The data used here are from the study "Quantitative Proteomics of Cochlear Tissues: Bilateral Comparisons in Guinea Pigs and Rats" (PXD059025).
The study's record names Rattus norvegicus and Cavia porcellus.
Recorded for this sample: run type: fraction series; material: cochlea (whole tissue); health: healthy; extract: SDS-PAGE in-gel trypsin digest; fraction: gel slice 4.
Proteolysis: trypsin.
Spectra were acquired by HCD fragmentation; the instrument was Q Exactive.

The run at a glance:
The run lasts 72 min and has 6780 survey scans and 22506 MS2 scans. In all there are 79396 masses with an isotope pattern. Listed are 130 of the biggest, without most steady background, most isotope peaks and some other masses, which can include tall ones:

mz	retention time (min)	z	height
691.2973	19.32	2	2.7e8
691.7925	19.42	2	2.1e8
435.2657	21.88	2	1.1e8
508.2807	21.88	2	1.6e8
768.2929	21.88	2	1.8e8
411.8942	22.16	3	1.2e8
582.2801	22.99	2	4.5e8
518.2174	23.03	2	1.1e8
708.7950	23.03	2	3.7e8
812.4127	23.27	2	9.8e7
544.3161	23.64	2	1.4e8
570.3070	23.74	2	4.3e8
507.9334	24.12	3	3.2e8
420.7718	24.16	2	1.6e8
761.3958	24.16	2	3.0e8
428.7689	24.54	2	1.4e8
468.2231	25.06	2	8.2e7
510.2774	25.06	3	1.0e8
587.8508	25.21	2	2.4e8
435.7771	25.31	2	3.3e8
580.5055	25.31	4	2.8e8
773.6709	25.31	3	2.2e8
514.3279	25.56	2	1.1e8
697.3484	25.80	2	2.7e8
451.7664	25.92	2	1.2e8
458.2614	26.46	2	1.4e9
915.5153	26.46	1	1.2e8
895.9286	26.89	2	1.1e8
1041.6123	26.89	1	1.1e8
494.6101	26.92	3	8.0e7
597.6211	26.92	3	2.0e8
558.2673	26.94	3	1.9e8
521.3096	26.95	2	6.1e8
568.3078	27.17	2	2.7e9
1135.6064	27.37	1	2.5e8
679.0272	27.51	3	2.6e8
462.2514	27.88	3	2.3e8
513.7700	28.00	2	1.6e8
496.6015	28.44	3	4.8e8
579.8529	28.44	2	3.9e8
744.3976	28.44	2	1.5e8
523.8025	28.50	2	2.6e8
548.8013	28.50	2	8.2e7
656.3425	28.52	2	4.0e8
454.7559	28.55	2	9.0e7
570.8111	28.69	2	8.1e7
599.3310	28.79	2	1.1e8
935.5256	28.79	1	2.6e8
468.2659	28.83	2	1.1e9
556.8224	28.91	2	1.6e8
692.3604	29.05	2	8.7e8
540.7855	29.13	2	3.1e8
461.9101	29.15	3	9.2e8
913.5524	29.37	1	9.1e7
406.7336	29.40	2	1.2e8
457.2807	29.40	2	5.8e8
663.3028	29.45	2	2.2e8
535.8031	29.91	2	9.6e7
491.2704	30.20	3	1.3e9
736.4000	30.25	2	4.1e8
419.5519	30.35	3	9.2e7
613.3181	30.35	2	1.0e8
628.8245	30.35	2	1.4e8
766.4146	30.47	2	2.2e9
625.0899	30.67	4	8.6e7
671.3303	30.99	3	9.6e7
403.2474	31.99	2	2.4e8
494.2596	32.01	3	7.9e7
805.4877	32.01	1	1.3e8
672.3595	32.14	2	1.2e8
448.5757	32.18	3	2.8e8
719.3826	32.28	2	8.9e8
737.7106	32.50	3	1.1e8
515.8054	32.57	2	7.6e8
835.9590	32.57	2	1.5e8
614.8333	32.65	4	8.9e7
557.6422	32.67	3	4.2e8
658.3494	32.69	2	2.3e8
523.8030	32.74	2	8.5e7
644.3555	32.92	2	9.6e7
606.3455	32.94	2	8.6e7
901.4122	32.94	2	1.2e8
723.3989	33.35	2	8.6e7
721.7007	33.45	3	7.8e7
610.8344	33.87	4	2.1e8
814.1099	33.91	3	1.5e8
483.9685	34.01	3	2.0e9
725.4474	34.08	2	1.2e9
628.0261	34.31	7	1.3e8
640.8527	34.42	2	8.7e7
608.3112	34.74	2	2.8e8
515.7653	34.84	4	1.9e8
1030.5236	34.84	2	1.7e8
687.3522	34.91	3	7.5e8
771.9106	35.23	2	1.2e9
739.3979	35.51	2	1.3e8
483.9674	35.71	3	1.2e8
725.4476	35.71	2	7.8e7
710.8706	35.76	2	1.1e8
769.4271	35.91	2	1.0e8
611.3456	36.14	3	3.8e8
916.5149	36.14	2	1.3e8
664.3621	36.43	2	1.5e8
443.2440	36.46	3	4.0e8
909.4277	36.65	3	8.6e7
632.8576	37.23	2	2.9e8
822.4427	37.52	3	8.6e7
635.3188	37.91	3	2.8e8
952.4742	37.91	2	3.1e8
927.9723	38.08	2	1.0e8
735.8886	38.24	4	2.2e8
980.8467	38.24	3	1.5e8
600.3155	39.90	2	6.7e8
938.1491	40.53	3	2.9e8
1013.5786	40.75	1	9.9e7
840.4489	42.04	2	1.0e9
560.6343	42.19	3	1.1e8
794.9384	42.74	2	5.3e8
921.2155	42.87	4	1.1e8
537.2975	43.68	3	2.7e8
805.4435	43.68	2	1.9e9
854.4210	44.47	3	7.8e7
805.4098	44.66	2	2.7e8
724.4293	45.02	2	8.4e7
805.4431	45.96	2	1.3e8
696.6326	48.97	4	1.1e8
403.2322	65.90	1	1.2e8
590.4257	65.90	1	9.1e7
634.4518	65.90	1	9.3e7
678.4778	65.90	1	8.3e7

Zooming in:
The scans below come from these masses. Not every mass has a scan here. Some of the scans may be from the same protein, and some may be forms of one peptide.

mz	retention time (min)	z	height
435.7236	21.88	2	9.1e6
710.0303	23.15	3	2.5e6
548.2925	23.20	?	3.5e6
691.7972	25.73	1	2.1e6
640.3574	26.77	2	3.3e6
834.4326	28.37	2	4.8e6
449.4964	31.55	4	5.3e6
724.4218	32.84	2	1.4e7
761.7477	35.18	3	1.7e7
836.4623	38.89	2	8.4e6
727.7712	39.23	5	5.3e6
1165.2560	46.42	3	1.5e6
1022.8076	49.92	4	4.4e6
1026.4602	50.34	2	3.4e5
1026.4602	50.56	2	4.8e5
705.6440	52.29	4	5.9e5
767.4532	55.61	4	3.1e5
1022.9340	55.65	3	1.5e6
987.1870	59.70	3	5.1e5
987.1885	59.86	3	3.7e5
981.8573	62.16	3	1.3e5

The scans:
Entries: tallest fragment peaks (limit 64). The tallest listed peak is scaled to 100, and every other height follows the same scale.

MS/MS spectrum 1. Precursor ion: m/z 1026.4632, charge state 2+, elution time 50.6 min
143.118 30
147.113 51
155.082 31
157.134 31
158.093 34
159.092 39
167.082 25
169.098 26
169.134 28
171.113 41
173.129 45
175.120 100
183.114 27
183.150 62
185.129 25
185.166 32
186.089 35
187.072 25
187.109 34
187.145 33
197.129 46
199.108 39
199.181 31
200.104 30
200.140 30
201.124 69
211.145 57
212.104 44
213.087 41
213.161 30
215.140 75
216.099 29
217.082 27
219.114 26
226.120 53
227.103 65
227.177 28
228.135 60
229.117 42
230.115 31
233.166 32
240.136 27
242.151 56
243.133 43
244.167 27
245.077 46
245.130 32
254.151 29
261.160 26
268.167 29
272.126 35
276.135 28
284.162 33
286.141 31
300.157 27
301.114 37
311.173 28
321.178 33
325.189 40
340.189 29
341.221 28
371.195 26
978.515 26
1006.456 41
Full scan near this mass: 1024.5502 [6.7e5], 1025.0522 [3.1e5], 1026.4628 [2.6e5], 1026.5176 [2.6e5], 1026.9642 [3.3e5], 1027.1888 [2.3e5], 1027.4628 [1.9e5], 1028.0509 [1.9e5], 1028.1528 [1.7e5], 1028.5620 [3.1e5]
First choice: GQDYDAFLDEFMEAVSSK - uncertain
Protein: Malic enzyme (ME1, H0UZ21), if the peptide is right
Assignments:
147.113 y1
321.178 y3
186.089 b2
301.114 b3
158.093 a2

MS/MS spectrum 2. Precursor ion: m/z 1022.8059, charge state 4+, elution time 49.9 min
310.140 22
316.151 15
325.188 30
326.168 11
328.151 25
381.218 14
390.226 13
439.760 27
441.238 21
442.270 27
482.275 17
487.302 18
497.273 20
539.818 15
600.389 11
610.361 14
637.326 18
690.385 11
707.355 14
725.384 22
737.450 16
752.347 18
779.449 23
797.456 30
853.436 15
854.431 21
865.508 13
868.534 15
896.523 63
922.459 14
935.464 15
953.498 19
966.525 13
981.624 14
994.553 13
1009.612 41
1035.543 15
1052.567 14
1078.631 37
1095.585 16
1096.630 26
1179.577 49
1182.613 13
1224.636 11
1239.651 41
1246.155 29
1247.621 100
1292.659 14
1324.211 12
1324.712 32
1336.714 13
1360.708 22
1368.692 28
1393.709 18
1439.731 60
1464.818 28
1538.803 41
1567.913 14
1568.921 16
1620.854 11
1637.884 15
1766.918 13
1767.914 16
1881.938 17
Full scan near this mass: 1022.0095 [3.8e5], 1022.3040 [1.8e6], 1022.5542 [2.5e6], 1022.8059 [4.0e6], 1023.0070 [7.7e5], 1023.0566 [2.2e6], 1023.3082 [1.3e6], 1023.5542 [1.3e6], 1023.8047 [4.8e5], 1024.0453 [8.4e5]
First choice: RLPDLTTVISLDASLPGTLQLDEVVAEGSTEQHLAQLR as its M+2 isotope - secure
Protein: Medium-chain acyl-CoA ligase ACSF2, mitochondrial (ACSF2, H0VND1)
Assignments:
487.302 y4
600.389 y5
737.450 y6
865.508 y7
994.553 y8
1095.585 y9
1182.613 y10
1239.651 y11
1368.692 y12
1439.731 y13
1538.803 y14
1637.884 y15
1766.918 y16
1881.938 y17
1246.155 y23(2+)
482.275 b4
797.456 b7
896.523 b8
1009.612 b9
1096.630 b10
1620.854 y15-NH3
779.449 b7-H2O
390.226 b7-H2O(2+)
439.760 b8-H2O(2+)
1078.631 b10-H2O
539.818 b10-H2O(2+)
1464.818 b14-H2O
868.534 a8
316.151 int(SLD)
497.273 int(PGTLQ)
610.361 int(PGTLQL)
1767.914 y16 M+1

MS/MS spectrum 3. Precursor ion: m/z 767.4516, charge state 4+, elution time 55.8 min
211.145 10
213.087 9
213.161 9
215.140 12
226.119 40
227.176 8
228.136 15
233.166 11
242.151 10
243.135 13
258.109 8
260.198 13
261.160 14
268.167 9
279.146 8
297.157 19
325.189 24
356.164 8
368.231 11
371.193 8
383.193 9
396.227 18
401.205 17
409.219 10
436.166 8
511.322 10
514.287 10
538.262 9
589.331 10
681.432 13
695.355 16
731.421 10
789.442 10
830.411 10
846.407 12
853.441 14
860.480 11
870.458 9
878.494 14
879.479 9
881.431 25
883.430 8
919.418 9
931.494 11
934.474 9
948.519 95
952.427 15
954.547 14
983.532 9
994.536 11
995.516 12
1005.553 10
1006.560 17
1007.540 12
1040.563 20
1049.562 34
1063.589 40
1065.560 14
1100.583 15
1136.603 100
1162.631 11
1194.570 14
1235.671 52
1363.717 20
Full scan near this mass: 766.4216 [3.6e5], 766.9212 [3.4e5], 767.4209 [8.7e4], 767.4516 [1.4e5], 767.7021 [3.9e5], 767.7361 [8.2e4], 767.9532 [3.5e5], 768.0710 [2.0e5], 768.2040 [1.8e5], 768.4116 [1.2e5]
First choice: SLEAIVQEIKPTALIGVAAVGGAFTEQILK - probable
Protein: Malic enzyme (ME1, H0UZ21)
Assignments:
260.198 y2
731.421 y6
878.494 y7
1006.560 y9
1063.589 y10
1162.631 y11
401.205 b4
514.287 b5
870.458 b8
983.532 b9
860.480 y7-H2O
383.193 b4-H2O
853.441 b8-NH3
Further peaks fit a co-eluting peptide: APQVSTPTLVEYAR, 2+, precursor 766.42. Ions: b3 297.157, b4 396.227, y3 409.219, y4 538.262, y8 948.519, y9 1049.562, y10 1136.603, y11 1235.671, y12 1363.717

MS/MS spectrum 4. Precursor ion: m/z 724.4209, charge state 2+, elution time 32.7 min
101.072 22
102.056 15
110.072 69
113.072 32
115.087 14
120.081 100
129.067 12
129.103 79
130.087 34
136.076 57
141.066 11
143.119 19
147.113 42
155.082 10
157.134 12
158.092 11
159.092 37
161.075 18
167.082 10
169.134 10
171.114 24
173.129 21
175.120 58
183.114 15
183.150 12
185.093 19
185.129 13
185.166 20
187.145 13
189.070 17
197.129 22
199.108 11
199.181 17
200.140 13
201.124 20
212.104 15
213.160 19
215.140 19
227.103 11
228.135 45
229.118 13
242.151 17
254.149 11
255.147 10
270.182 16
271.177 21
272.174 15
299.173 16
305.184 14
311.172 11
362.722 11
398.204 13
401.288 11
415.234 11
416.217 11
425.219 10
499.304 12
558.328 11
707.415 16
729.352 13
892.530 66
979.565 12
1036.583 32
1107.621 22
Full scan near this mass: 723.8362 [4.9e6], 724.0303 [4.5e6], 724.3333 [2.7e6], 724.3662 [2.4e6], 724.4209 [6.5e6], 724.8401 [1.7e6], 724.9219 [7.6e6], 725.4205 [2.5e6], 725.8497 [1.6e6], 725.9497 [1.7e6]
First choice: GGLIAGSPAPPELIR - secure
Protein: Medium-chain acyl-CoA ligase ACSF2, mitochondrial (ACSF2, H0VND1)
Assignments:
175.120 y1
401.288 y3
892.530 y8
979.565 y9
1036.583 y10
1107.621 y11
228.135 b3
158.092 y1-NH3
271.177 y2-NH3
707.415 y6-NH3
200.140 a3
242.151 int(IAG)
102.056 imm. E

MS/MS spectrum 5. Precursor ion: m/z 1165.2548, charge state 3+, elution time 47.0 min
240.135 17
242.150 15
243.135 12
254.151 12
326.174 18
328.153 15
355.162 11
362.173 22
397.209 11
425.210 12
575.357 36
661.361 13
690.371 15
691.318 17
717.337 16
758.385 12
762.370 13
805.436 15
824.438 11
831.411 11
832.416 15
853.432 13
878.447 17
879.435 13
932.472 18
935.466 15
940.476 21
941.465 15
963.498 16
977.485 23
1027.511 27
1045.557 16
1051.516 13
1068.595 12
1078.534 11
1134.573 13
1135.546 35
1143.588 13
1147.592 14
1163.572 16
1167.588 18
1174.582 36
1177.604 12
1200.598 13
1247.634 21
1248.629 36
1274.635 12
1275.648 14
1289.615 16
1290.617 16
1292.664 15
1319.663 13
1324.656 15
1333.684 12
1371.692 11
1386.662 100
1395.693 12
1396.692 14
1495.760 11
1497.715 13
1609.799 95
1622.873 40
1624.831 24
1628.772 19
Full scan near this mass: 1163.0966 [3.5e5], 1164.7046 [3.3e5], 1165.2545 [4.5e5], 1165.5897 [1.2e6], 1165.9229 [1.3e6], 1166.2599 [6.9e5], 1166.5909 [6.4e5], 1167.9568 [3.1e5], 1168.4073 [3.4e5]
First choice: EKGTILYGTPTMFVDVLNQPDFSSYDLSSIR - probable
Protein: Medium-chain acyl-CoA ligase ACSF2, mitochondrial (ACSF2, H0VND1)
Assignments:
575.357 y5
690.371 y6
853.432 y7
940.476 y8
1027.511 y9
1174.582 y10
1289.615 y11
1386.662 y12
1628.772 y14
805.436 b7
963.498 b9
1292.664 b12
1497.715 y13-NH3
1609.799 y29-H2O(2+)
240.135 b2-H2O
1143.588 b11-H2O
1274.635 b12-H2O
1275.648 b12-NH3
1045.557 b19-H2O(2+)
362.173 int(FVD)
691.318 int(PTMFVD)
1290.617 y11 M+1

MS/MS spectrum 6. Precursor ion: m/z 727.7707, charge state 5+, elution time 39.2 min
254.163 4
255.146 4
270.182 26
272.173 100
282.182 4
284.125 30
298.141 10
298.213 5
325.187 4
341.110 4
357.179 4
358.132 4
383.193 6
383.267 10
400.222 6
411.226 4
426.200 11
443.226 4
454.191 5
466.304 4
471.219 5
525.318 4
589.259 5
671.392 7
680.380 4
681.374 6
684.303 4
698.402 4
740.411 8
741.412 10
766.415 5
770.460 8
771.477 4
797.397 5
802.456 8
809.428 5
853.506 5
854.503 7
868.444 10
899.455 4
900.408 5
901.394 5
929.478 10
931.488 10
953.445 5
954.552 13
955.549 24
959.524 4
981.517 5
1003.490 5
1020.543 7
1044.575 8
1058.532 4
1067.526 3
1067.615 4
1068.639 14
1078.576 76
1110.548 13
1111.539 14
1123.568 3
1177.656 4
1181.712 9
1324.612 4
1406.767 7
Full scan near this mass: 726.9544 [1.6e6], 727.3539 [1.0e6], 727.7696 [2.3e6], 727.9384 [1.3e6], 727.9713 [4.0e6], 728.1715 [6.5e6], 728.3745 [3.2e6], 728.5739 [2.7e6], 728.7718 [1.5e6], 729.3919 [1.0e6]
First choice: GGENIYPAELEDFFHTHPQVQEVQVVGVKDPR - uncertain
Protein: Medium-chain acyl-CoA ligase ACSF2, mitochondrial (ACSF2, H0VND1), if the peptide is right
Assignments:
272.173 y2
671.392 y6
770.460 y7
358.132 b4
471.219 b5
254.163 y2-H2O
255.146 y2-NH3
341.110 b4-NH3
454.191 b5-NH3
443.226 a5
298.141 int(PAE)
325.187 int(PQV)
357.179 int(ENI)
400.222 int(GVKD)
411.226 int(PAEL)

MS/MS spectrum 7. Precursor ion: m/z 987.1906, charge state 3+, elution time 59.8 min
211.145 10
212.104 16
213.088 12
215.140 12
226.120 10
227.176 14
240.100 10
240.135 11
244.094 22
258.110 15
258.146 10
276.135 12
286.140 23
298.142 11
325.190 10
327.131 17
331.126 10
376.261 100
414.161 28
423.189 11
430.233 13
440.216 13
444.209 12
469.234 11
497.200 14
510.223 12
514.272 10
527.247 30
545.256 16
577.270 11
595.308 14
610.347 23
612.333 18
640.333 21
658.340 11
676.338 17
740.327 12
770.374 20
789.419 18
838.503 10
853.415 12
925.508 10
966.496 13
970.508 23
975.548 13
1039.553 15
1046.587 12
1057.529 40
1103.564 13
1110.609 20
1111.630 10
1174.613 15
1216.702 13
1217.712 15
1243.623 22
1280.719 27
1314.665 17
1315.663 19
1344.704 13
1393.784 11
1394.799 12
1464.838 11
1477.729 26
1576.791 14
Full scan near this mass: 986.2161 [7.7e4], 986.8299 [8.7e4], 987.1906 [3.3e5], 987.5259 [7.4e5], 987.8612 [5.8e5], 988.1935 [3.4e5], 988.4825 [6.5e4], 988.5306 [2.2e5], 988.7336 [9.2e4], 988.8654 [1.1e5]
First choice: LSDQTILFQGAGEAALGIAHLIVM(+15.99)AM(+15.99)EK - probable
Protein: Malic enzyme (ME1, H0UZ21)
Assignments:
423.189 y3
740.327 y6
853.415 y7
966.496 y8
1344.704 y12
444.209 b4
545.256 b5
658.340 b6
1103.564 b10
1174.613 b11
1110.609 b22(2+)
258.146 y2-H2O
789.419 y7-CH4SO
1039.553 y9-CH4SO
1393.784 y13-CH4SO
298.142 b3-H2O
527.247 b5-H2O
640.333 b6-H2O
240.100 int(AGE-H2O)
258.110 int(AGE)
331.126 int(SDQ)
1394.799 y13-CH4SO M+1

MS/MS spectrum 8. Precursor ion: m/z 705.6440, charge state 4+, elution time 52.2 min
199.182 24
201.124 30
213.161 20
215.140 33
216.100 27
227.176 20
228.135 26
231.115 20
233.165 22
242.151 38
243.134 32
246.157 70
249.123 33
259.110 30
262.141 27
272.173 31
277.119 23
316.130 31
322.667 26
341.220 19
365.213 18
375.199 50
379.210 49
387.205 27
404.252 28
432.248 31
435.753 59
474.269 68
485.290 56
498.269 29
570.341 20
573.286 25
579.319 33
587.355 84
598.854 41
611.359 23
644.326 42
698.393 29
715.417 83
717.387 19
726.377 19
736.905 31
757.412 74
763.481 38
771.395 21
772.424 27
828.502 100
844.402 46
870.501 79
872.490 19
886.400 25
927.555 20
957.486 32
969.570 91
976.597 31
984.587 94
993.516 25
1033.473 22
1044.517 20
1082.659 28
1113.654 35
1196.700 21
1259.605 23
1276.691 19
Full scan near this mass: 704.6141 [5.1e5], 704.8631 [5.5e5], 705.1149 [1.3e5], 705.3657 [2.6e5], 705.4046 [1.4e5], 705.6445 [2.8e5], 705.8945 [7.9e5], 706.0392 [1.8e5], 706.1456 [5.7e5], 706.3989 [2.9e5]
First choice: AHNIHALLVIGGFEAYEGVLQLVEAR - secure
Protein: ATP-dependent 6-phosphofructokinase (PFKL, H0WBB5)
Assignments:
246.157 y2
375.199 y3
474.269 y4
587.355 y5
715.417 y6
828.502 y7
927.555 y8
984.587 y9
1276.691 y11
573.286 b5
644.326 b6
322.667 b6(2+)
757.412 b7
379.210 b7(2+)
870.501 b8
435.753 b8(2+)
969.570 b9
485.290 b9(2+)
1082.659 b10
570.341 b11(2+)
1196.700 b12
598.854 b12(2+)
736.905 b14(2+)
772.424 b15(2+)
698.393 y6-NH3
199.182 int(LL-CO)
213.161 int(LV)
227.176 int(LL)
228.135 int(NI)
242.151 int(LQ)
249.123 int(FE-CO)
259.110 int(FE-H2O)
277.119 int(FE)
341.220 int(VLQ)

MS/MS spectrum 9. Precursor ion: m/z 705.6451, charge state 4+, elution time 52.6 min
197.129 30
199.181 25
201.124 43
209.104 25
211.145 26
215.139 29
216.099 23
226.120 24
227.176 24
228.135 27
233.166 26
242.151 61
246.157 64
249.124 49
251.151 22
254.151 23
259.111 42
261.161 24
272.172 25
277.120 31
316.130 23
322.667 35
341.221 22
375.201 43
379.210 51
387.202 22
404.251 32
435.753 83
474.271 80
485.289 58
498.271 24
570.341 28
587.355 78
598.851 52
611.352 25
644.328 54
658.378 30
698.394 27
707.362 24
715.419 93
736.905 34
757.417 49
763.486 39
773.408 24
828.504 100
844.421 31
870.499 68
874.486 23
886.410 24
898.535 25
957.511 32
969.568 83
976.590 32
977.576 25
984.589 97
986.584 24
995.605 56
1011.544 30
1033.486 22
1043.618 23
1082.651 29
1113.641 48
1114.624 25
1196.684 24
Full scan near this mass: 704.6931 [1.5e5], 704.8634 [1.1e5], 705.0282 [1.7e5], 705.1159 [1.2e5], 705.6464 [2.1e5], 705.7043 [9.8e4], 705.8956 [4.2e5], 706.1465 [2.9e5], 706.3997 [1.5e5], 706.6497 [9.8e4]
The same precursor as scan 8 and at about the same time. Recurring here: scan 8's b14(2+), y2, y3, y4, y5, y6, y7 and y9.
First choice: AHNIHALLVIGGFEAYEGVLQLVEAR - secure
Protein: ATP-dependent 6-phosphofructokinase (PFKL, H0WBB5)
Assignments:
246.157 y2
375.201 y3
474.271 y4
587.355 y5
715.419 y6
828.504 y7
984.589 y9
1113.641 y10
209.104 b2
644.328 b6
322.667 b6(2+)
757.417 b7
379.210 b7(2+)
870.499 b8
435.753 b8(2+)
969.568 b9
485.289 b9(2+)
1082.651 b10
570.341 b11(2+)
1196.684 b12
598.851 b12(2+)
736.905 b14(2+)
698.394 y6-NH3
199.181 int(LL-CO)
227.176 int(LL)
228.135 int(NI)
242.151 int(LQ)
249.124 int(FE-CO)
251.151 int(IH)
259.111 int(FE-H2O)
277.120 int(FE)
341.221 int(VLQ)

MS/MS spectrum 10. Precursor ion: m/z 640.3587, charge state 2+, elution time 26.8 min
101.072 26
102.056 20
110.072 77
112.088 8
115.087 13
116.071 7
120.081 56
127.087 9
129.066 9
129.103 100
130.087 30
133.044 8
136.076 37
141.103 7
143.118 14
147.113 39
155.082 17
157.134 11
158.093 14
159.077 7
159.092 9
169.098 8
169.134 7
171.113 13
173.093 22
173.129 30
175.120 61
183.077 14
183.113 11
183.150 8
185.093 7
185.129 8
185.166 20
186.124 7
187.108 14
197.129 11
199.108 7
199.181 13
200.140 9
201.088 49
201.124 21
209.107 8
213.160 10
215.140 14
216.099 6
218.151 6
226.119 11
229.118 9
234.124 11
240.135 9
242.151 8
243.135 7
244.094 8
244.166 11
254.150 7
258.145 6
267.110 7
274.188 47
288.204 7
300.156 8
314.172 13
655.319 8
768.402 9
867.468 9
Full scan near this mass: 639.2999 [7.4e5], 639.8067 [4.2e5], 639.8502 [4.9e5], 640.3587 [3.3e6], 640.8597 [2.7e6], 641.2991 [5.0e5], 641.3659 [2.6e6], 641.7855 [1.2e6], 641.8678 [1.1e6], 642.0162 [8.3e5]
First choice: EALVVLHEDVR - secure
Protein: Medium-chain acyl-CoA ligase ACSF2, mitochondrial (ACSF2, H0VND1)
Assignments:
175.120 y1
274.188 y2
655.319 y5
768.402 y6
867.468 y7
201.088 b2
314.172 b3
158.093 y1-NH3
183.077 b2-H2O
102.056 a1
173.093 a2
110.072 imm. H
112.088 imm. R-NH3

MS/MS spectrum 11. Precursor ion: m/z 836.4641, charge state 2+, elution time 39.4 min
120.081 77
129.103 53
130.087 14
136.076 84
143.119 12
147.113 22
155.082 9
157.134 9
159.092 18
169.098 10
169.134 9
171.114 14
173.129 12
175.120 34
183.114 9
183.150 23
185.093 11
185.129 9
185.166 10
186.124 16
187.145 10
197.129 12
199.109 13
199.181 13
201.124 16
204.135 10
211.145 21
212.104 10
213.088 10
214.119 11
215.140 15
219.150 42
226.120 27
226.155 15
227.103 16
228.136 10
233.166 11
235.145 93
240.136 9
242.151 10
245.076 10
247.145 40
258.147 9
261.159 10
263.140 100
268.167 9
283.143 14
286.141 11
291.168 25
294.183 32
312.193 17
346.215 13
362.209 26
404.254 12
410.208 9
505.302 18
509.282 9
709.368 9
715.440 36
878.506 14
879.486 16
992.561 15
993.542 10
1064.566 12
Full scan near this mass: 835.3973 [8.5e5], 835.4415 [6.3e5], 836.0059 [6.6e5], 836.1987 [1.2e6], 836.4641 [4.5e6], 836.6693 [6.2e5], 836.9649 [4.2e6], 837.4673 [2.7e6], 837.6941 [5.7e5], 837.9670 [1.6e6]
First choice: YVVFVADYPLTISGK - secure
Protein: Medium-chain acyl-CoA ligase ACSF2, mitochondrial (ACSF2, H0VND1)
Assignments:
147.113 y1
204.135 y2
291.168 y3
404.254 y4
505.302 y5
715.440 y7
878.506 y8
993.542 y9
1064.566 y10
263.140 b2
362.209 b3
509.282 b4
129.103 y1-H2O
130.087 y1-NH3
186.124 y2-H2O
235.145 a2
143.119 int(VA-CO)
171.114 int(VA)
173.129 int(IS-CO)
183.114 int(IS-H2O)
183.150 int(PL-CO)
187.145 int(LT-CO)
197.129 int(LT-H2O)
201.124 int(IS)
211.145 int(PL)
215.140 int(LT)
219.150 int(VF-CO)
240.136 int(ISG-H2O)
247.145 int(VF)
258.147 int(ISG)
286.141 int(VAD)
294.183 int(PLT-H2O)
312.193 int(PLT)
346.215 int(VVF)
120.081 imm. F
136.076 imm. Y

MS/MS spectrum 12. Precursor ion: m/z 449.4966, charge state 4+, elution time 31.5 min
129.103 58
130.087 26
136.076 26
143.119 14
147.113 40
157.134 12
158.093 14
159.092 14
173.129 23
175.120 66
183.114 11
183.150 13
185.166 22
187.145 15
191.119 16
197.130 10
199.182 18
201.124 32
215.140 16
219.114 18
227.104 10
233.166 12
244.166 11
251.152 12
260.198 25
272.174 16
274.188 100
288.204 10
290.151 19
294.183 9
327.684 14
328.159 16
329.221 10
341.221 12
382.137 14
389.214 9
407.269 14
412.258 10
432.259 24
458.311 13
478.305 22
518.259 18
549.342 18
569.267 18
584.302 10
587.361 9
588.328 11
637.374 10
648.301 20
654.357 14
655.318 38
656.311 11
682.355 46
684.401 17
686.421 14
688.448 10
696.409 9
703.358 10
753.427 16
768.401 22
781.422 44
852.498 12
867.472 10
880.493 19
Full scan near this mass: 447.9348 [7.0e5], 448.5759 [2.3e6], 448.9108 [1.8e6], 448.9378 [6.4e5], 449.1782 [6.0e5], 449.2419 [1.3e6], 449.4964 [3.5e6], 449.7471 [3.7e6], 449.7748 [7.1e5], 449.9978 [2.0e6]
Relative to scan 10, this peptide measures about 515.25 Da heavier. The peaks in common include scan 10's y1, y2, y5, y6 and y7.
First choice: FPDREALVVLHEDVR - secure
Protein: Medium-chain acyl-CoA ligase ACSF2, mitochondrial (ACSF2, H0VND1)
Assignments:
175.120 y1
274.188 y2
389.214 y3
518.259 y4
655.318 y5
328.159 y5(2+)
219.114 y5(3+)
768.401 y6
867.472 y7
158.093 y1-NH3
382.137 int(HED)
569.267 int(PDREA)
682.355 int(PDREAL)

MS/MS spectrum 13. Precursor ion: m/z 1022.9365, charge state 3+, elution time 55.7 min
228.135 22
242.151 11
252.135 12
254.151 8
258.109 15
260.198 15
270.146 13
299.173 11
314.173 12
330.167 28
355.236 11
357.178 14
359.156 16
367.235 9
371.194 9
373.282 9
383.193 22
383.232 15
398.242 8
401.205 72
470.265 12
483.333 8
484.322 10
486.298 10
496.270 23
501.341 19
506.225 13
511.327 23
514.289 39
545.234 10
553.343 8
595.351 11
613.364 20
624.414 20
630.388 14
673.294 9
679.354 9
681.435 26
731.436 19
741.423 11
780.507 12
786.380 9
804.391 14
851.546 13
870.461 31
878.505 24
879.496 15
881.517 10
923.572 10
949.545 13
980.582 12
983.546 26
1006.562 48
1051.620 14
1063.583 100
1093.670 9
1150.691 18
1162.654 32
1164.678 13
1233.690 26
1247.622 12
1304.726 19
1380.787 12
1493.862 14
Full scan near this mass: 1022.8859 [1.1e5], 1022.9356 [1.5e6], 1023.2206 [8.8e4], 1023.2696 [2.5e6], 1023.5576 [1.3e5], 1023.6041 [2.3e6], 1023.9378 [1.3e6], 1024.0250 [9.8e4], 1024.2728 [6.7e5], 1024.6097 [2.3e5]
Same neutral mass as scan 3, in a different charge state and at about the same time. Recurring here: scan 3's b8, b9, y2, y6, y7, y9, y10 and y11.
First choice: SLEAIVQEIKPTALIGVAAVGGAFTEQILK - probable
Protein: Malic enzyme (ME1, H0UZ21)
Assignments:
260.198 y2
373.282 y3
501.341 y4
630.388 y5
731.436 y6
878.505 y7
949.545 y8
1006.562 y9
1063.583 y10
1162.654 y11
1233.690 y12
1304.726 y13
330.167 b3
401.205 b4
514.289 b5
613.364 b6
741.423 b7
870.461 b8
983.546 b9
1380.787 b13
1493.862 b14
483.333 y4-H2O
484.322 y4-NH3
383.193 b4-H2O
595.351 b6-H2O
486.298 a5
228.135 int(VQ)
242.151 int(QI)
252.135 int(PTA-H2O)
258.109 int(QE)
270.146 int(PTA)
299.173 int(GVAA)
314.173 int(LEA)
355.236 int(QIL)
357.178 int(VQE)
359.156 int(TEQ)
371.194 int(QEI)
383.232 int(PTAL)
398.242 int(KPTA)
470.265 int(IVQE)
506.225 int(FTEQ)

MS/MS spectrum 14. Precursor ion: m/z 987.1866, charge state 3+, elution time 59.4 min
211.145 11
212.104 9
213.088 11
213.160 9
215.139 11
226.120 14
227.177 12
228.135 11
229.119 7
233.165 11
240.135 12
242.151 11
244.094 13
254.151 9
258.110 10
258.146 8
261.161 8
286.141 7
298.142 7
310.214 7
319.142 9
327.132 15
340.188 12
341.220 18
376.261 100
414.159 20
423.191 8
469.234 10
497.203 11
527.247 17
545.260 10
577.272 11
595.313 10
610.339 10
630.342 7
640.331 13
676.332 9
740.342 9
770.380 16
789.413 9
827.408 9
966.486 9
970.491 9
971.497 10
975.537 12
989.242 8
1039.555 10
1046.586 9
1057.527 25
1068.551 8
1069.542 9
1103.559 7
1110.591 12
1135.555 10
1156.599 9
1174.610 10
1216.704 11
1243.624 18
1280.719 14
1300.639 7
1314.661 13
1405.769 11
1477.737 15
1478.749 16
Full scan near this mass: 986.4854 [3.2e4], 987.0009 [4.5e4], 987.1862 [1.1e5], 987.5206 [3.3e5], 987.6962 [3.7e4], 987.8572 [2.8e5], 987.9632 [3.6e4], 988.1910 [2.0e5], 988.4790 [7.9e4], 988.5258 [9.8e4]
Same precursor as scan 7 and at about the same time. Shared peaks include scan 7's b5, b10, b11, b22(2+), y3, y6 and y8.
First choice: LSDQTILFQGAGEAALGIAHLIVM(+15.99)AM(+15.99)EK - uncertain
Protein: Malic enzyme (ME1, H0UZ21), if the peptide is right
Assignments:
423.191 y3
740.342 y6
966.486 y8
545.260 b5
1103.559 b10
1174.610 b11
1110.591 b22(2+)
258.146 y2-H2O
676.332 y6-CH4SO
789.413 y7-CH4SO
1039.555 y9-CH4SO
298.142 b3-H2O
527.247 b5-H2O
640.331 b6-H2O
1156.599 b11-H2O

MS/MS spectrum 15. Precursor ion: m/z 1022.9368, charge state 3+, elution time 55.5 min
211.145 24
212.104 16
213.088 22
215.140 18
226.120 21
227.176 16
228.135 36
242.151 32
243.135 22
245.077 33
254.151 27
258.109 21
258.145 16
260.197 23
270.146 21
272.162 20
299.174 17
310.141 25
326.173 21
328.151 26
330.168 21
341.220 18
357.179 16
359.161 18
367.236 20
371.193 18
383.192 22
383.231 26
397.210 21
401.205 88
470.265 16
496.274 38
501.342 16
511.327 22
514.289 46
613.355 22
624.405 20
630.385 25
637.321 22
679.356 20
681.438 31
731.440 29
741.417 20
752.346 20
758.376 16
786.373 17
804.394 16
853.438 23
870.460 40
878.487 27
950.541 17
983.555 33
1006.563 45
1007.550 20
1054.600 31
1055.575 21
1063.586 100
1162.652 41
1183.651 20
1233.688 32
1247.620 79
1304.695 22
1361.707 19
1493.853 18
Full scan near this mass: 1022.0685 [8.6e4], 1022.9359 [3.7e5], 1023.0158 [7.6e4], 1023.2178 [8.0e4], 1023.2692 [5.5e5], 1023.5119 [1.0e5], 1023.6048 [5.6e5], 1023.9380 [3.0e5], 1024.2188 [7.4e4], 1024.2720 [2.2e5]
Same precursor as scan 13 and at about the same time. Recurring here: scan 13's y2, y4, y5, y6, y9, y10, y11 and y12.
First choice: SLEAIVQEIKPTALIGVAAVGGAFTEQILK - probable
Protein: Malic enzyme (ME1, H0UZ21)
Assignments:
260.197 y2
501.342 y4
630.385 y5
731.440 y6
1006.563 y9
1063.586 y10
1162.652 y11
1233.688 y12
330.168 b3
401.205 b4
514.289 b5
613.355 b6
741.417 b7
870.460 b8
983.555 b9
1493.853 b14
383.192 b4-H2O
496.274 b5-H2O
853.438 b8-NH3
215.140 int(LE-CO)
227.176 int(LI)
228.135 int(VQ)
242.151 int(QI)
243.135 int(LE)
258.109 int(QE)
270.146 int(PTA)
299.174 int(GVAA)
341.220 int(IVQ)
357.179 int(VQE)
359.161 int(TEQ)
371.193 int(QEI)
383.231 int(PTAL)
470.265 int(IVQE)

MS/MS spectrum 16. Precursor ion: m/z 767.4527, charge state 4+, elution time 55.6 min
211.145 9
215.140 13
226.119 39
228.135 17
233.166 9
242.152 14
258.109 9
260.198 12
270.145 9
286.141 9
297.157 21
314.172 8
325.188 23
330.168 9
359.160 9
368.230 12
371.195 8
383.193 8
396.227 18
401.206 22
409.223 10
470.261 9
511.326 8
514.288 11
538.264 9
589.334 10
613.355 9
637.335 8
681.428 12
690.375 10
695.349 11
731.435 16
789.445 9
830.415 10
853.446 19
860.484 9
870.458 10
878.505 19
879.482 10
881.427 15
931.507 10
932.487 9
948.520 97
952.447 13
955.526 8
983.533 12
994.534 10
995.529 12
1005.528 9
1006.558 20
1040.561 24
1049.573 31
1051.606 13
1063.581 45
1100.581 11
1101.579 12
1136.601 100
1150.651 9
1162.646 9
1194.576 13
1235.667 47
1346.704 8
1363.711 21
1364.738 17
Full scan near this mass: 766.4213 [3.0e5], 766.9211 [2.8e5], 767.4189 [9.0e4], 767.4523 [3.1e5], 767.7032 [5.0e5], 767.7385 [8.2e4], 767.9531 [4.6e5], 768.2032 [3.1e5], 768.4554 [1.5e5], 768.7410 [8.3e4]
The same precursor as scan 3 and at about the same time. Recurring here: that scan's b8, b9, y2, y6, y7, y9, y10 and y11.
First choice: SLEAIVQEIKPTALIGVAAVGGAFTEQILK - probable
Protein: Malic enzyme (ME1, H0UZ21)
Assignments:
260.198 y2
731.435 y6
878.505 y7
1006.558 y9
1063.581 y10
1162.646 y11
330.168 b3
401.206 b4
514.288 b5
613.355 b6
870.458 b8
983.533 b9
860.484 y7-H2O
383.193 b4-H2O
853.446 b8-NH3
228.135 int(GVA)
242.152 int(VAA)
270.145 int(PTA)
314.172 int(LEA)
359.160 int(TEQ)
371.195 int(QEI)
470.261 int(IVQE)
Further peaks fit a co-eluting peptide: APQVSTPTLVEYAR, 2+, precursor 766.42. Ions: b3 297.157, b4 396.227, y3 409.223, y4 538.264, y5 637.335, y8 948.520, y10 1136.601, y11 1235.667

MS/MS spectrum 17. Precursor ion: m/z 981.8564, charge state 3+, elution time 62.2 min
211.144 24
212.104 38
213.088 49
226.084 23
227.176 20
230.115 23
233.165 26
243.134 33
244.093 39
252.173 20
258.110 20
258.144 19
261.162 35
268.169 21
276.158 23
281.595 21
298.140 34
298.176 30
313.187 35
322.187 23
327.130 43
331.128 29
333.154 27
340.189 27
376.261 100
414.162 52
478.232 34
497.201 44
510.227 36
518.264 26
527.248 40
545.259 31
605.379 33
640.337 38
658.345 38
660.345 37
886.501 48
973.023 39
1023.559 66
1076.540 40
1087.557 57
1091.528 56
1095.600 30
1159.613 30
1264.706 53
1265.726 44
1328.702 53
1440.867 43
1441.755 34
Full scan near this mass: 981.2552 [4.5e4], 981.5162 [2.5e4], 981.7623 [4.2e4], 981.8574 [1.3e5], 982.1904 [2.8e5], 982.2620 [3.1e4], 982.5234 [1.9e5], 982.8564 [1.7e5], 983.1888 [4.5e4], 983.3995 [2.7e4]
Against scan 7, the neutral mass is about 16.00 Da lighter. Recurring here: scan 7's b5 and b6. Shifted by that mass: that scan's y12 to 1328.702.
First choice: LSDQTILFQGAGEAALGIAHLIVM(+15.99)AMEK - uncertain
Protein: Malic enzyme (ME1, H0UZ21), if the peptide is right
Assignments:
276.158 y2
478.232 y4
1087.557 y9
1328.702 y12
545.259 b5
658.345 b6
258.144 y2-H2O
1264.706 y12-CH4SO
298.140 b3-H2O
527.248 b5-H2O
640.337 b6-H2O
258.110 int(AGE)
313.187 int(AALG)
322.187 int(IAH)
331.128 int(SDQ)
333.154 int(FQG)

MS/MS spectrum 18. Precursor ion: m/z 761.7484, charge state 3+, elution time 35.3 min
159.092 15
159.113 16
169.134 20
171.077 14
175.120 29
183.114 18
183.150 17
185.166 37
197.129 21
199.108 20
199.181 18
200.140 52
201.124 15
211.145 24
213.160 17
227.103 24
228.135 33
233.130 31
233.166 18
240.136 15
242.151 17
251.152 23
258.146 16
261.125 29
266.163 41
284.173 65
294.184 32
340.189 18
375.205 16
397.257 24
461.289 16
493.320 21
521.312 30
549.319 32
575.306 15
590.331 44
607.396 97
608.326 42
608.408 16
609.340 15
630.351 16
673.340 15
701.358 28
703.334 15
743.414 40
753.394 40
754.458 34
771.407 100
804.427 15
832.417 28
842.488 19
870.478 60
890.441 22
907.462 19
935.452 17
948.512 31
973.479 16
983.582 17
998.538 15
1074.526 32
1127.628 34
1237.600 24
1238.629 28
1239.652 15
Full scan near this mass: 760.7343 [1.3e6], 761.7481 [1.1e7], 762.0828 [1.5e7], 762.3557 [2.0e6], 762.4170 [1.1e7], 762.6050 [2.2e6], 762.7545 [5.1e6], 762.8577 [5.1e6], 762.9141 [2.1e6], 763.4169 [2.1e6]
First choice: ASPPVGGLSYVQGSTQFPLIHK - probable
Protein: Medium-chain acyl-CoA ligase ACSF2, mitochondrial (ACSF2, H0VND1)
Assignments:
284.173 y2
397.257 y3
607.396 y5
754.458 y6
1127.628 y10
266.163 y2-H2O
493.320 y4-NH3
228.135 a3
240.136 int(GLS-H2O)
258.146 int(GLS)
294.184 int(PPV)
461.289 int(PLIH)
521.312 int(PPVGGL)

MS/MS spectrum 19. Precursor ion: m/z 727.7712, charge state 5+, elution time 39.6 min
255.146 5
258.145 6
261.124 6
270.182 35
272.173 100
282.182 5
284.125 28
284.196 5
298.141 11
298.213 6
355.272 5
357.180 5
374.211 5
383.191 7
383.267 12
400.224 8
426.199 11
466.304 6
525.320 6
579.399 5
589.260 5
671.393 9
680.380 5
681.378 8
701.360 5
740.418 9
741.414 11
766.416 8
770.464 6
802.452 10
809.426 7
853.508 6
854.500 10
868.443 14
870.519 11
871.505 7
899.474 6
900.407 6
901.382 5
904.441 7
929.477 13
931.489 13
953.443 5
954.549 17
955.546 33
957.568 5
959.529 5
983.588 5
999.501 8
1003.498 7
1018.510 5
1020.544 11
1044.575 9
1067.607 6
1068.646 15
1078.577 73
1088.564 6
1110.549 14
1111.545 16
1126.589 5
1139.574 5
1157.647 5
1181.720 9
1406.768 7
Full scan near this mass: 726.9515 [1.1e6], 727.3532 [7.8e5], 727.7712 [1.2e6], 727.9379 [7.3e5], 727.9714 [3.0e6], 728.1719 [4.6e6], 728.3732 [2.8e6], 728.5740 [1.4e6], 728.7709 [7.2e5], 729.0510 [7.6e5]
First choice: GGENIYPAELEDFFHTHPQVQEVQVVGVKDPR - uncertain
Protein: Medium-chain acyl-CoA ligase ACSF2, mitochondrial (ACSF2, H0VND1), if the peptide is right
Assignments:
272.173 y2
258.145 y4(2+)
671.393 y6
770.464 y7
255.146 y2-NH3
899.474 y16-NH3(2+)

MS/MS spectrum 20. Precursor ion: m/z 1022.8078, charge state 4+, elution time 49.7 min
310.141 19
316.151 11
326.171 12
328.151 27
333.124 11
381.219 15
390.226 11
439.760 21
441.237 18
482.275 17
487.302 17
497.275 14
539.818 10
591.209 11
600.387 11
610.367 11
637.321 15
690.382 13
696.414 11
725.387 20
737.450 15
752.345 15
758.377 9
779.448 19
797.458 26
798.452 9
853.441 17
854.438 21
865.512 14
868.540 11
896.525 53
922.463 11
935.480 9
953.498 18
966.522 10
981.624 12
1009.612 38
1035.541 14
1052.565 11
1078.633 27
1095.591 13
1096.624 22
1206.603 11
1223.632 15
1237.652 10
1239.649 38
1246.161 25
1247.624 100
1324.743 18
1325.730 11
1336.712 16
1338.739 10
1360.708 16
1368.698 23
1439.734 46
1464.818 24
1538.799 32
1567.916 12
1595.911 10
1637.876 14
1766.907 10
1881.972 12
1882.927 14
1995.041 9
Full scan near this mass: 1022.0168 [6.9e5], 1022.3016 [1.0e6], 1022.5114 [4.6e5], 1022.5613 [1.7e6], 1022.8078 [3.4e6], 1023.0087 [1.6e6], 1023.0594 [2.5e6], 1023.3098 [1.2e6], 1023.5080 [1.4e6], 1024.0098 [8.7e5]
First choice: RLPDLTTVISLDASLPGTLQLDEVVAEGSTEQHLAQLR as its M+2 isotope - secure
Protein: Medium-chain acyl-CoA ligase ACSF2, mitochondrial (ACSF2, H0VND1)
Assignments:
487.302 y4
600.387 y5
737.450 y6
865.512 y7
1095.591 y9
1239.649 y11
1368.698 y12
1439.734 y13
1538.799 y14
1637.876 y15
1766.907 y16
1881.972 y17
1995.041 y18
1246.161 y23(2+)
482.275 b4
696.414 b6
797.458 b7
896.525 b8
1009.612 b9
1324.743 b12
1595.911 b15
798.452 b15(2+)
1237.652 y23-NH3(2+)
779.448 b7-H2O
390.226 b7-H2O(2+)
439.760 b8-H2O(2+)
1078.633 b10-H2O
539.818 b10-H2O(2+)
1464.818 b14-H2O
1567.916 a15
316.151 int(SLD)
326.171 int(LPD)
497.275 int(PGTLQ)

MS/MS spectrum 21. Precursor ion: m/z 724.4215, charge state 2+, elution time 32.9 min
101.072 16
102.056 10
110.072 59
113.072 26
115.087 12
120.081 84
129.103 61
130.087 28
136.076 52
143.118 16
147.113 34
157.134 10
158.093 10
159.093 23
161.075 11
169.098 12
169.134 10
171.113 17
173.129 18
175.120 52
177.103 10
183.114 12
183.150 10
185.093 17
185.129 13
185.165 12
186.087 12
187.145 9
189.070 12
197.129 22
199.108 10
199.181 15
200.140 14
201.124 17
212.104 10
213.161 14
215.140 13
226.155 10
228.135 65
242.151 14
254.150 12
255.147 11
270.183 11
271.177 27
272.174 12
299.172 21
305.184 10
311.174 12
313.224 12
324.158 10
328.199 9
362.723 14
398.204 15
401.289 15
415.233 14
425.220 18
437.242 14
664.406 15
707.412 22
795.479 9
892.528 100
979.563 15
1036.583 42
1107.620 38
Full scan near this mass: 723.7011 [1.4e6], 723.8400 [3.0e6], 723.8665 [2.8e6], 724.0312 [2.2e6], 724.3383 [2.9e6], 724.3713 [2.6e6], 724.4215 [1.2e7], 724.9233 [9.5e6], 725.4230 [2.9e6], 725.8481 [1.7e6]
Same precursor as scan 4 and at about the same time. Shared peaks include that scan's b3, y1, y3, y8, y9, y10 and y11.
First choice: GGLIAGSPAPPELIR - secure
Protein: Medium-chain acyl-CoA ligase ACSF2, mitochondrial (ACSF2, H0VND1)
Assignments:
175.120 y1
401.289 y3
795.479 y7
892.528 y8
979.563 y9
1036.583 y10
1107.620 y11
228.135 b3
158.093 y1-NH3
271.177 y2-NH3
707.412 y6-NH3
200.140 a3
242.151 int(IAG)
324.158 int(PPE)
437.242 int(PPEL)
102.056 imm. E

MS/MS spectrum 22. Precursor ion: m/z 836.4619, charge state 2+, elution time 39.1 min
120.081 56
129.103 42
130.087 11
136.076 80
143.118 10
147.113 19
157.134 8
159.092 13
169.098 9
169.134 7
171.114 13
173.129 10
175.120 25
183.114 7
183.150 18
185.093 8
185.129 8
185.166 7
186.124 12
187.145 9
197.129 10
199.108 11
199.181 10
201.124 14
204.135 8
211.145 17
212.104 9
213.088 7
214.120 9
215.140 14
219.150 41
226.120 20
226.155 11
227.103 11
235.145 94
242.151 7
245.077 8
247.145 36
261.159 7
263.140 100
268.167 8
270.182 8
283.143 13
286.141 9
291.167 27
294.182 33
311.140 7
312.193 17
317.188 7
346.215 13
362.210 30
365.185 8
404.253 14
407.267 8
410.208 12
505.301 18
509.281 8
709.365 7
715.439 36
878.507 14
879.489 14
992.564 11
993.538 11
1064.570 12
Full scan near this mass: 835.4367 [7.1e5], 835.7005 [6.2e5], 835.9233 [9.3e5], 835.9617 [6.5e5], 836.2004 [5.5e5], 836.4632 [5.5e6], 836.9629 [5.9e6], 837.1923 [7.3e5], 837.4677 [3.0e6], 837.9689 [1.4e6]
Same precursor as scan 11 and at about the same time. Recurring here: that scan's y2, y3, y4, y5, y7, y8, y9 and y10.
First choice: YVVFVADYPLTISGK - secure
Protein: Medium-chain acyl-CoA ligase ACSF2, mitochondrial (ACSF2, H0VND1)
Assignments:
147.113 y1
204.135 y2
291.167 y3
404.253 y4
505.301 y5
715.439 y7
878.507 y8
993.538 y9
1064.570 y10
263.140 b2
362.210 b3
509.281 b4
129.103 y1-H2O
130.087 y1-NH3
186.124 y2-H2O
235.145 a2
143.118 int(VA-CO)
171.114 int(VA)
173.129 int(IS-CO)
183.114 int(IS-H2O)
183.150 int(PL-CO)
187.145 int(LT-CO)
197.129 int(LT-H2O)
201.124 int(IS)
211.145 int(PL)
215.140 int(LT)
219.150 int(VF-CO)
247.145 int(VF)
286.141 int(VAD)
294.182 int(PLT-H2O)
312.193 int(PLT)
346.215 int(VVF)
120.081 imm. F
136.076 imm. Y

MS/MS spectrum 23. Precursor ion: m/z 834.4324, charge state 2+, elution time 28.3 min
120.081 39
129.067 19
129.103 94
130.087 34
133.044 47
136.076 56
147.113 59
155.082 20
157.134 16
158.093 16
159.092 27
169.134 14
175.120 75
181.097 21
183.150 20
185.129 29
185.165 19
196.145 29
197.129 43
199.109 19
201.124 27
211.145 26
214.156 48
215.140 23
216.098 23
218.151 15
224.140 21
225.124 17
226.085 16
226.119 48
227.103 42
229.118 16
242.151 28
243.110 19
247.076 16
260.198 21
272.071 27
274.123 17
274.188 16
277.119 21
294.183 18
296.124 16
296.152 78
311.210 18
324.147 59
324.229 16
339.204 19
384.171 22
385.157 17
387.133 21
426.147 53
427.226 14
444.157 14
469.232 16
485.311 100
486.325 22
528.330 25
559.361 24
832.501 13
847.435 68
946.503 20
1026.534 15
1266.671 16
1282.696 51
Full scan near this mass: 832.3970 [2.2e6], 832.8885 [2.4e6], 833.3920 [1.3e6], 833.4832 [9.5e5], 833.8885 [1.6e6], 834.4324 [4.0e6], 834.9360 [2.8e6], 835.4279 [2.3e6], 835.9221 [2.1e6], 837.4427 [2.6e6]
First choice: QIC(+57.02)PELENAQPGALK - probable
Protein: Medium-chain acyl-CoA ligase ACSF2, mitochondrial (ACSF2, H0VND1)
Assignments:
147.113 y1
260.198 y2
485.311 y5
1266.671 y12
242.151 b2
129.103 y1-H2O
130.087 y1-NH3
224.140 b2-H2O
225.124 b2-NH3
384.171 b3-H2O
385.157 b3-NH3
214.156 a2
133.044 imm. C(cam)

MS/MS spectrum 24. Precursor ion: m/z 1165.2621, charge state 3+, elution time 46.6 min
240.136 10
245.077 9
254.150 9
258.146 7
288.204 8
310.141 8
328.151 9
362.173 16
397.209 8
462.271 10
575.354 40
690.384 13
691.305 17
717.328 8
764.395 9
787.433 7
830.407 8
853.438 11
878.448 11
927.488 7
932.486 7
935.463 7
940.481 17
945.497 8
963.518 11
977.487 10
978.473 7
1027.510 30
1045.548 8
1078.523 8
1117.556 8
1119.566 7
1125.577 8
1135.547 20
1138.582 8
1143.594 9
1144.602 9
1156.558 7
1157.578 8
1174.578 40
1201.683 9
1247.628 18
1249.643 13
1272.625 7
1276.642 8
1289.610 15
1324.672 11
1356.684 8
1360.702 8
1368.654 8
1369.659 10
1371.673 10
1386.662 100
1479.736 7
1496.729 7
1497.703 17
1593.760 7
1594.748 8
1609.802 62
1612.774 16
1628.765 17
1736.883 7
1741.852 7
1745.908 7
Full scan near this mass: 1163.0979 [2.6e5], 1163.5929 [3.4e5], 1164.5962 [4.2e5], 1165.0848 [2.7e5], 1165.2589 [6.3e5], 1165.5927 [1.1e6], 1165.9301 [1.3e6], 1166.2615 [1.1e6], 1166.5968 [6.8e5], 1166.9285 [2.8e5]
The same precursor as scan 5 and at about the same time. The peaks in common include that scan's y6, y7, y8, y9, y10, y11, y12 and y14.
First choice: EKGTILYGTPTMFVDVLNQPDFSSYDLSSIR - probable
Protein: Medium-chain acyl-CoA ligase ACSF2, mitochondrial (ACSF2, H0VND1)
Assignments:
288.204 y2
462.271 y4
575.354 y5
690.384 y6
853.438 y7
940.481 y8
1027.510 y9
1174.578 y10
1289.610 y11
1386.662 y12
1628.765 y14
1741.852 y15
978.473 y17(2+)
258.146 b2
963.518 b9
1156.558 y10-H2O
1368.654 y12-H2O
1497.703 y13-NH3
1609.802 y29-H2O(2+)
240.136 b2-H2O
787.433 b7-H2O
1144.602 b11-NH3
1045.548 b19-H2O(2+)
362.173 int(FVD)
1369.659 y12-H2O M+1

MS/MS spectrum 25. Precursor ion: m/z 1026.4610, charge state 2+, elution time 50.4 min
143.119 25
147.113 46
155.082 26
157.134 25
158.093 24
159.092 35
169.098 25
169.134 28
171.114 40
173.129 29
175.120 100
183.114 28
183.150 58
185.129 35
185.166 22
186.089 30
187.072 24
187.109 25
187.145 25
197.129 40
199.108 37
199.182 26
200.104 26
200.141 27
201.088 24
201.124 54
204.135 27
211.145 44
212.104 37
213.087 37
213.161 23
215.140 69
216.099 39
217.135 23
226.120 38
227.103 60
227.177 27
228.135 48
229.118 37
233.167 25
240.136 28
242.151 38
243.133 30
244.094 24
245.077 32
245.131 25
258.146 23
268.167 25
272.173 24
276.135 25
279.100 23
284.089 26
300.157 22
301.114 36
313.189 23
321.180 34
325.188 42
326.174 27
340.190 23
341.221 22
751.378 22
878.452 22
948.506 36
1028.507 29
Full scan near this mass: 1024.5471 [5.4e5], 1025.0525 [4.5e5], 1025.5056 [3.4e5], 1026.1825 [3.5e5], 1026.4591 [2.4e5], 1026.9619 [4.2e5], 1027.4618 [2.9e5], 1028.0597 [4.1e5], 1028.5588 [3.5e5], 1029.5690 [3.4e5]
First choice: GQDYDAFLDEFMEAVSSK - probable
Protein: Malic enzyme (ME1, H0UZ21)
Assignments:
147.113 y1
321.180 y3
751.378 y7
186.089 b2
301.114 b3
284.089 b3-NH3
158.093 a2

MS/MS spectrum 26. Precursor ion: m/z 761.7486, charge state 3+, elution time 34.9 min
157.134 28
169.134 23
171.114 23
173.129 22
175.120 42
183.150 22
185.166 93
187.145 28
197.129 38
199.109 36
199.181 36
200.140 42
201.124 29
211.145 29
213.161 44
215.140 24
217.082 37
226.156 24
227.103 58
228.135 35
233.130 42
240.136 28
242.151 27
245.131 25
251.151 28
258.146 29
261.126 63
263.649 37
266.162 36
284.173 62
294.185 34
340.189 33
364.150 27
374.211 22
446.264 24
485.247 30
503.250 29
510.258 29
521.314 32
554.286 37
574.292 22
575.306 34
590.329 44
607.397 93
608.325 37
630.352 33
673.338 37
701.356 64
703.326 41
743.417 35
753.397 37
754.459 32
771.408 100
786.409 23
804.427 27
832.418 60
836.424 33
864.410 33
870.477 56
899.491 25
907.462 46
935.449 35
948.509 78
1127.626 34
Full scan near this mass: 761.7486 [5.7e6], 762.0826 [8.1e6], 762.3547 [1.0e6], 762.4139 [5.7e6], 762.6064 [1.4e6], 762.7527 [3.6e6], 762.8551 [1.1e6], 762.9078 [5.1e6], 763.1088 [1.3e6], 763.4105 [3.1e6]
Same precursor as scan 18 and at about the same time. Shared peaks include scan 18's y2, y5, y6 and y10.
First choice: ASPPVGGLSYVQGSTQFPLIHK - uncertain
Protein: Medium-chain acyl-CoA ligase ACSF2, mitochondrial (ACSF2, H0VND1), if the peptide is right
Assignments:
284.173 y2
607.397 y5
754.459 y6
1127.626 y10
266.162 y2-H2O
228.135 a3
Further peaks fit a co-eluting peptide: LVSEFPYIEAEVK, 2+, precursor 762.41. Ions: b2 213.161, y4 446.264, y5 575.306, b7 836.424, y8 948.509

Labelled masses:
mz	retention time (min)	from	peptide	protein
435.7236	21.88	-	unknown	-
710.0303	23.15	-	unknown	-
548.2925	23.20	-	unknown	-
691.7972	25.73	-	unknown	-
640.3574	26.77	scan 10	EALVVLHEDVR	ACSF2
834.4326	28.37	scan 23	QIC(+57.02)PELENAQPGALK	ACSF2
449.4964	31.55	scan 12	FPDREALVVLHEDVR	ACSF2
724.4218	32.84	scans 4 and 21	GGLIAGSPAPPELIR	ACSF2
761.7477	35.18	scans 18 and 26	ASPPVGGLSYVQGSTQFPLIHK	ACSF2
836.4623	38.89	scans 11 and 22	YVVFVADYPLTISGK	ACSF2
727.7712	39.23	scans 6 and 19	GGENIYPAELEDFFHTHPQVQEVQVVGVKDPR (uncertain)	ACSF2, if the peptide is right
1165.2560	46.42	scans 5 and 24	EKGTILYGTPTMFVDVLNQPDFSSYDLSSIR	ACSF2
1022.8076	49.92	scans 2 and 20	RLPDLTTVISLDASLPGTLQLDEVVAEGSTEQHLAQLR as its M+2 isotope	ACSF2
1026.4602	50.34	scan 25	GQDYDAFLDEFMEAVSSK	ME1
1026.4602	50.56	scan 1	GQDYDAFLDEFMEAVSSK (uncertain)	ME1, if the peptide is right
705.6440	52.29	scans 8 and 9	AHNIHALLVIGGFEAYEGVLQLVEAR	PFKL
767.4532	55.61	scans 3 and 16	SLEAIVQEIKPTALIGVAAVGGAFTEQILK	ME1
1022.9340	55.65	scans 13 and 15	SLEAIVQEIKPTALIGVAAVGGAFTEQILK	ME1
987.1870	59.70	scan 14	LSDQTILFQGAGEAALGIAHLIVM(+15.99)AM(+15.99)EK (uncertain)	ME1, if the peptide is right
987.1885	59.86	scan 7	LSDQTILFQGAGEAALGIAHLIVM(+15.99)AM(+15.99)EK	ME1
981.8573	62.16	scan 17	LSDQTILFQGAGEAALGIAHLIVM(+15.99)AMEK (uncertain)	ME1, if the peptide is right

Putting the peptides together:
- Scans 2, 4, 5, 10, 11, 12, 18, 20, 21, 22, 23 and 24: 8 peptides of Medium-chain acyl-CoA ligase ACSF2, mitochondrial (ACSF2, H0VND1). These scans cover residues 54-75, 88-102, 195-209, 212-249, 351-396 and 588-602 of its 618 residues. Scans 6, 19 and 26 may belong here too.
- Scans 3, 7, 13, 15, 16 and 25: 3 peptides of Malic enzyme (ME1, H0UZ21). These scans cover residues 147-164, 221-248 and 292-321 of its 501 residues. Scans 1, 14 and 17 may belong here too.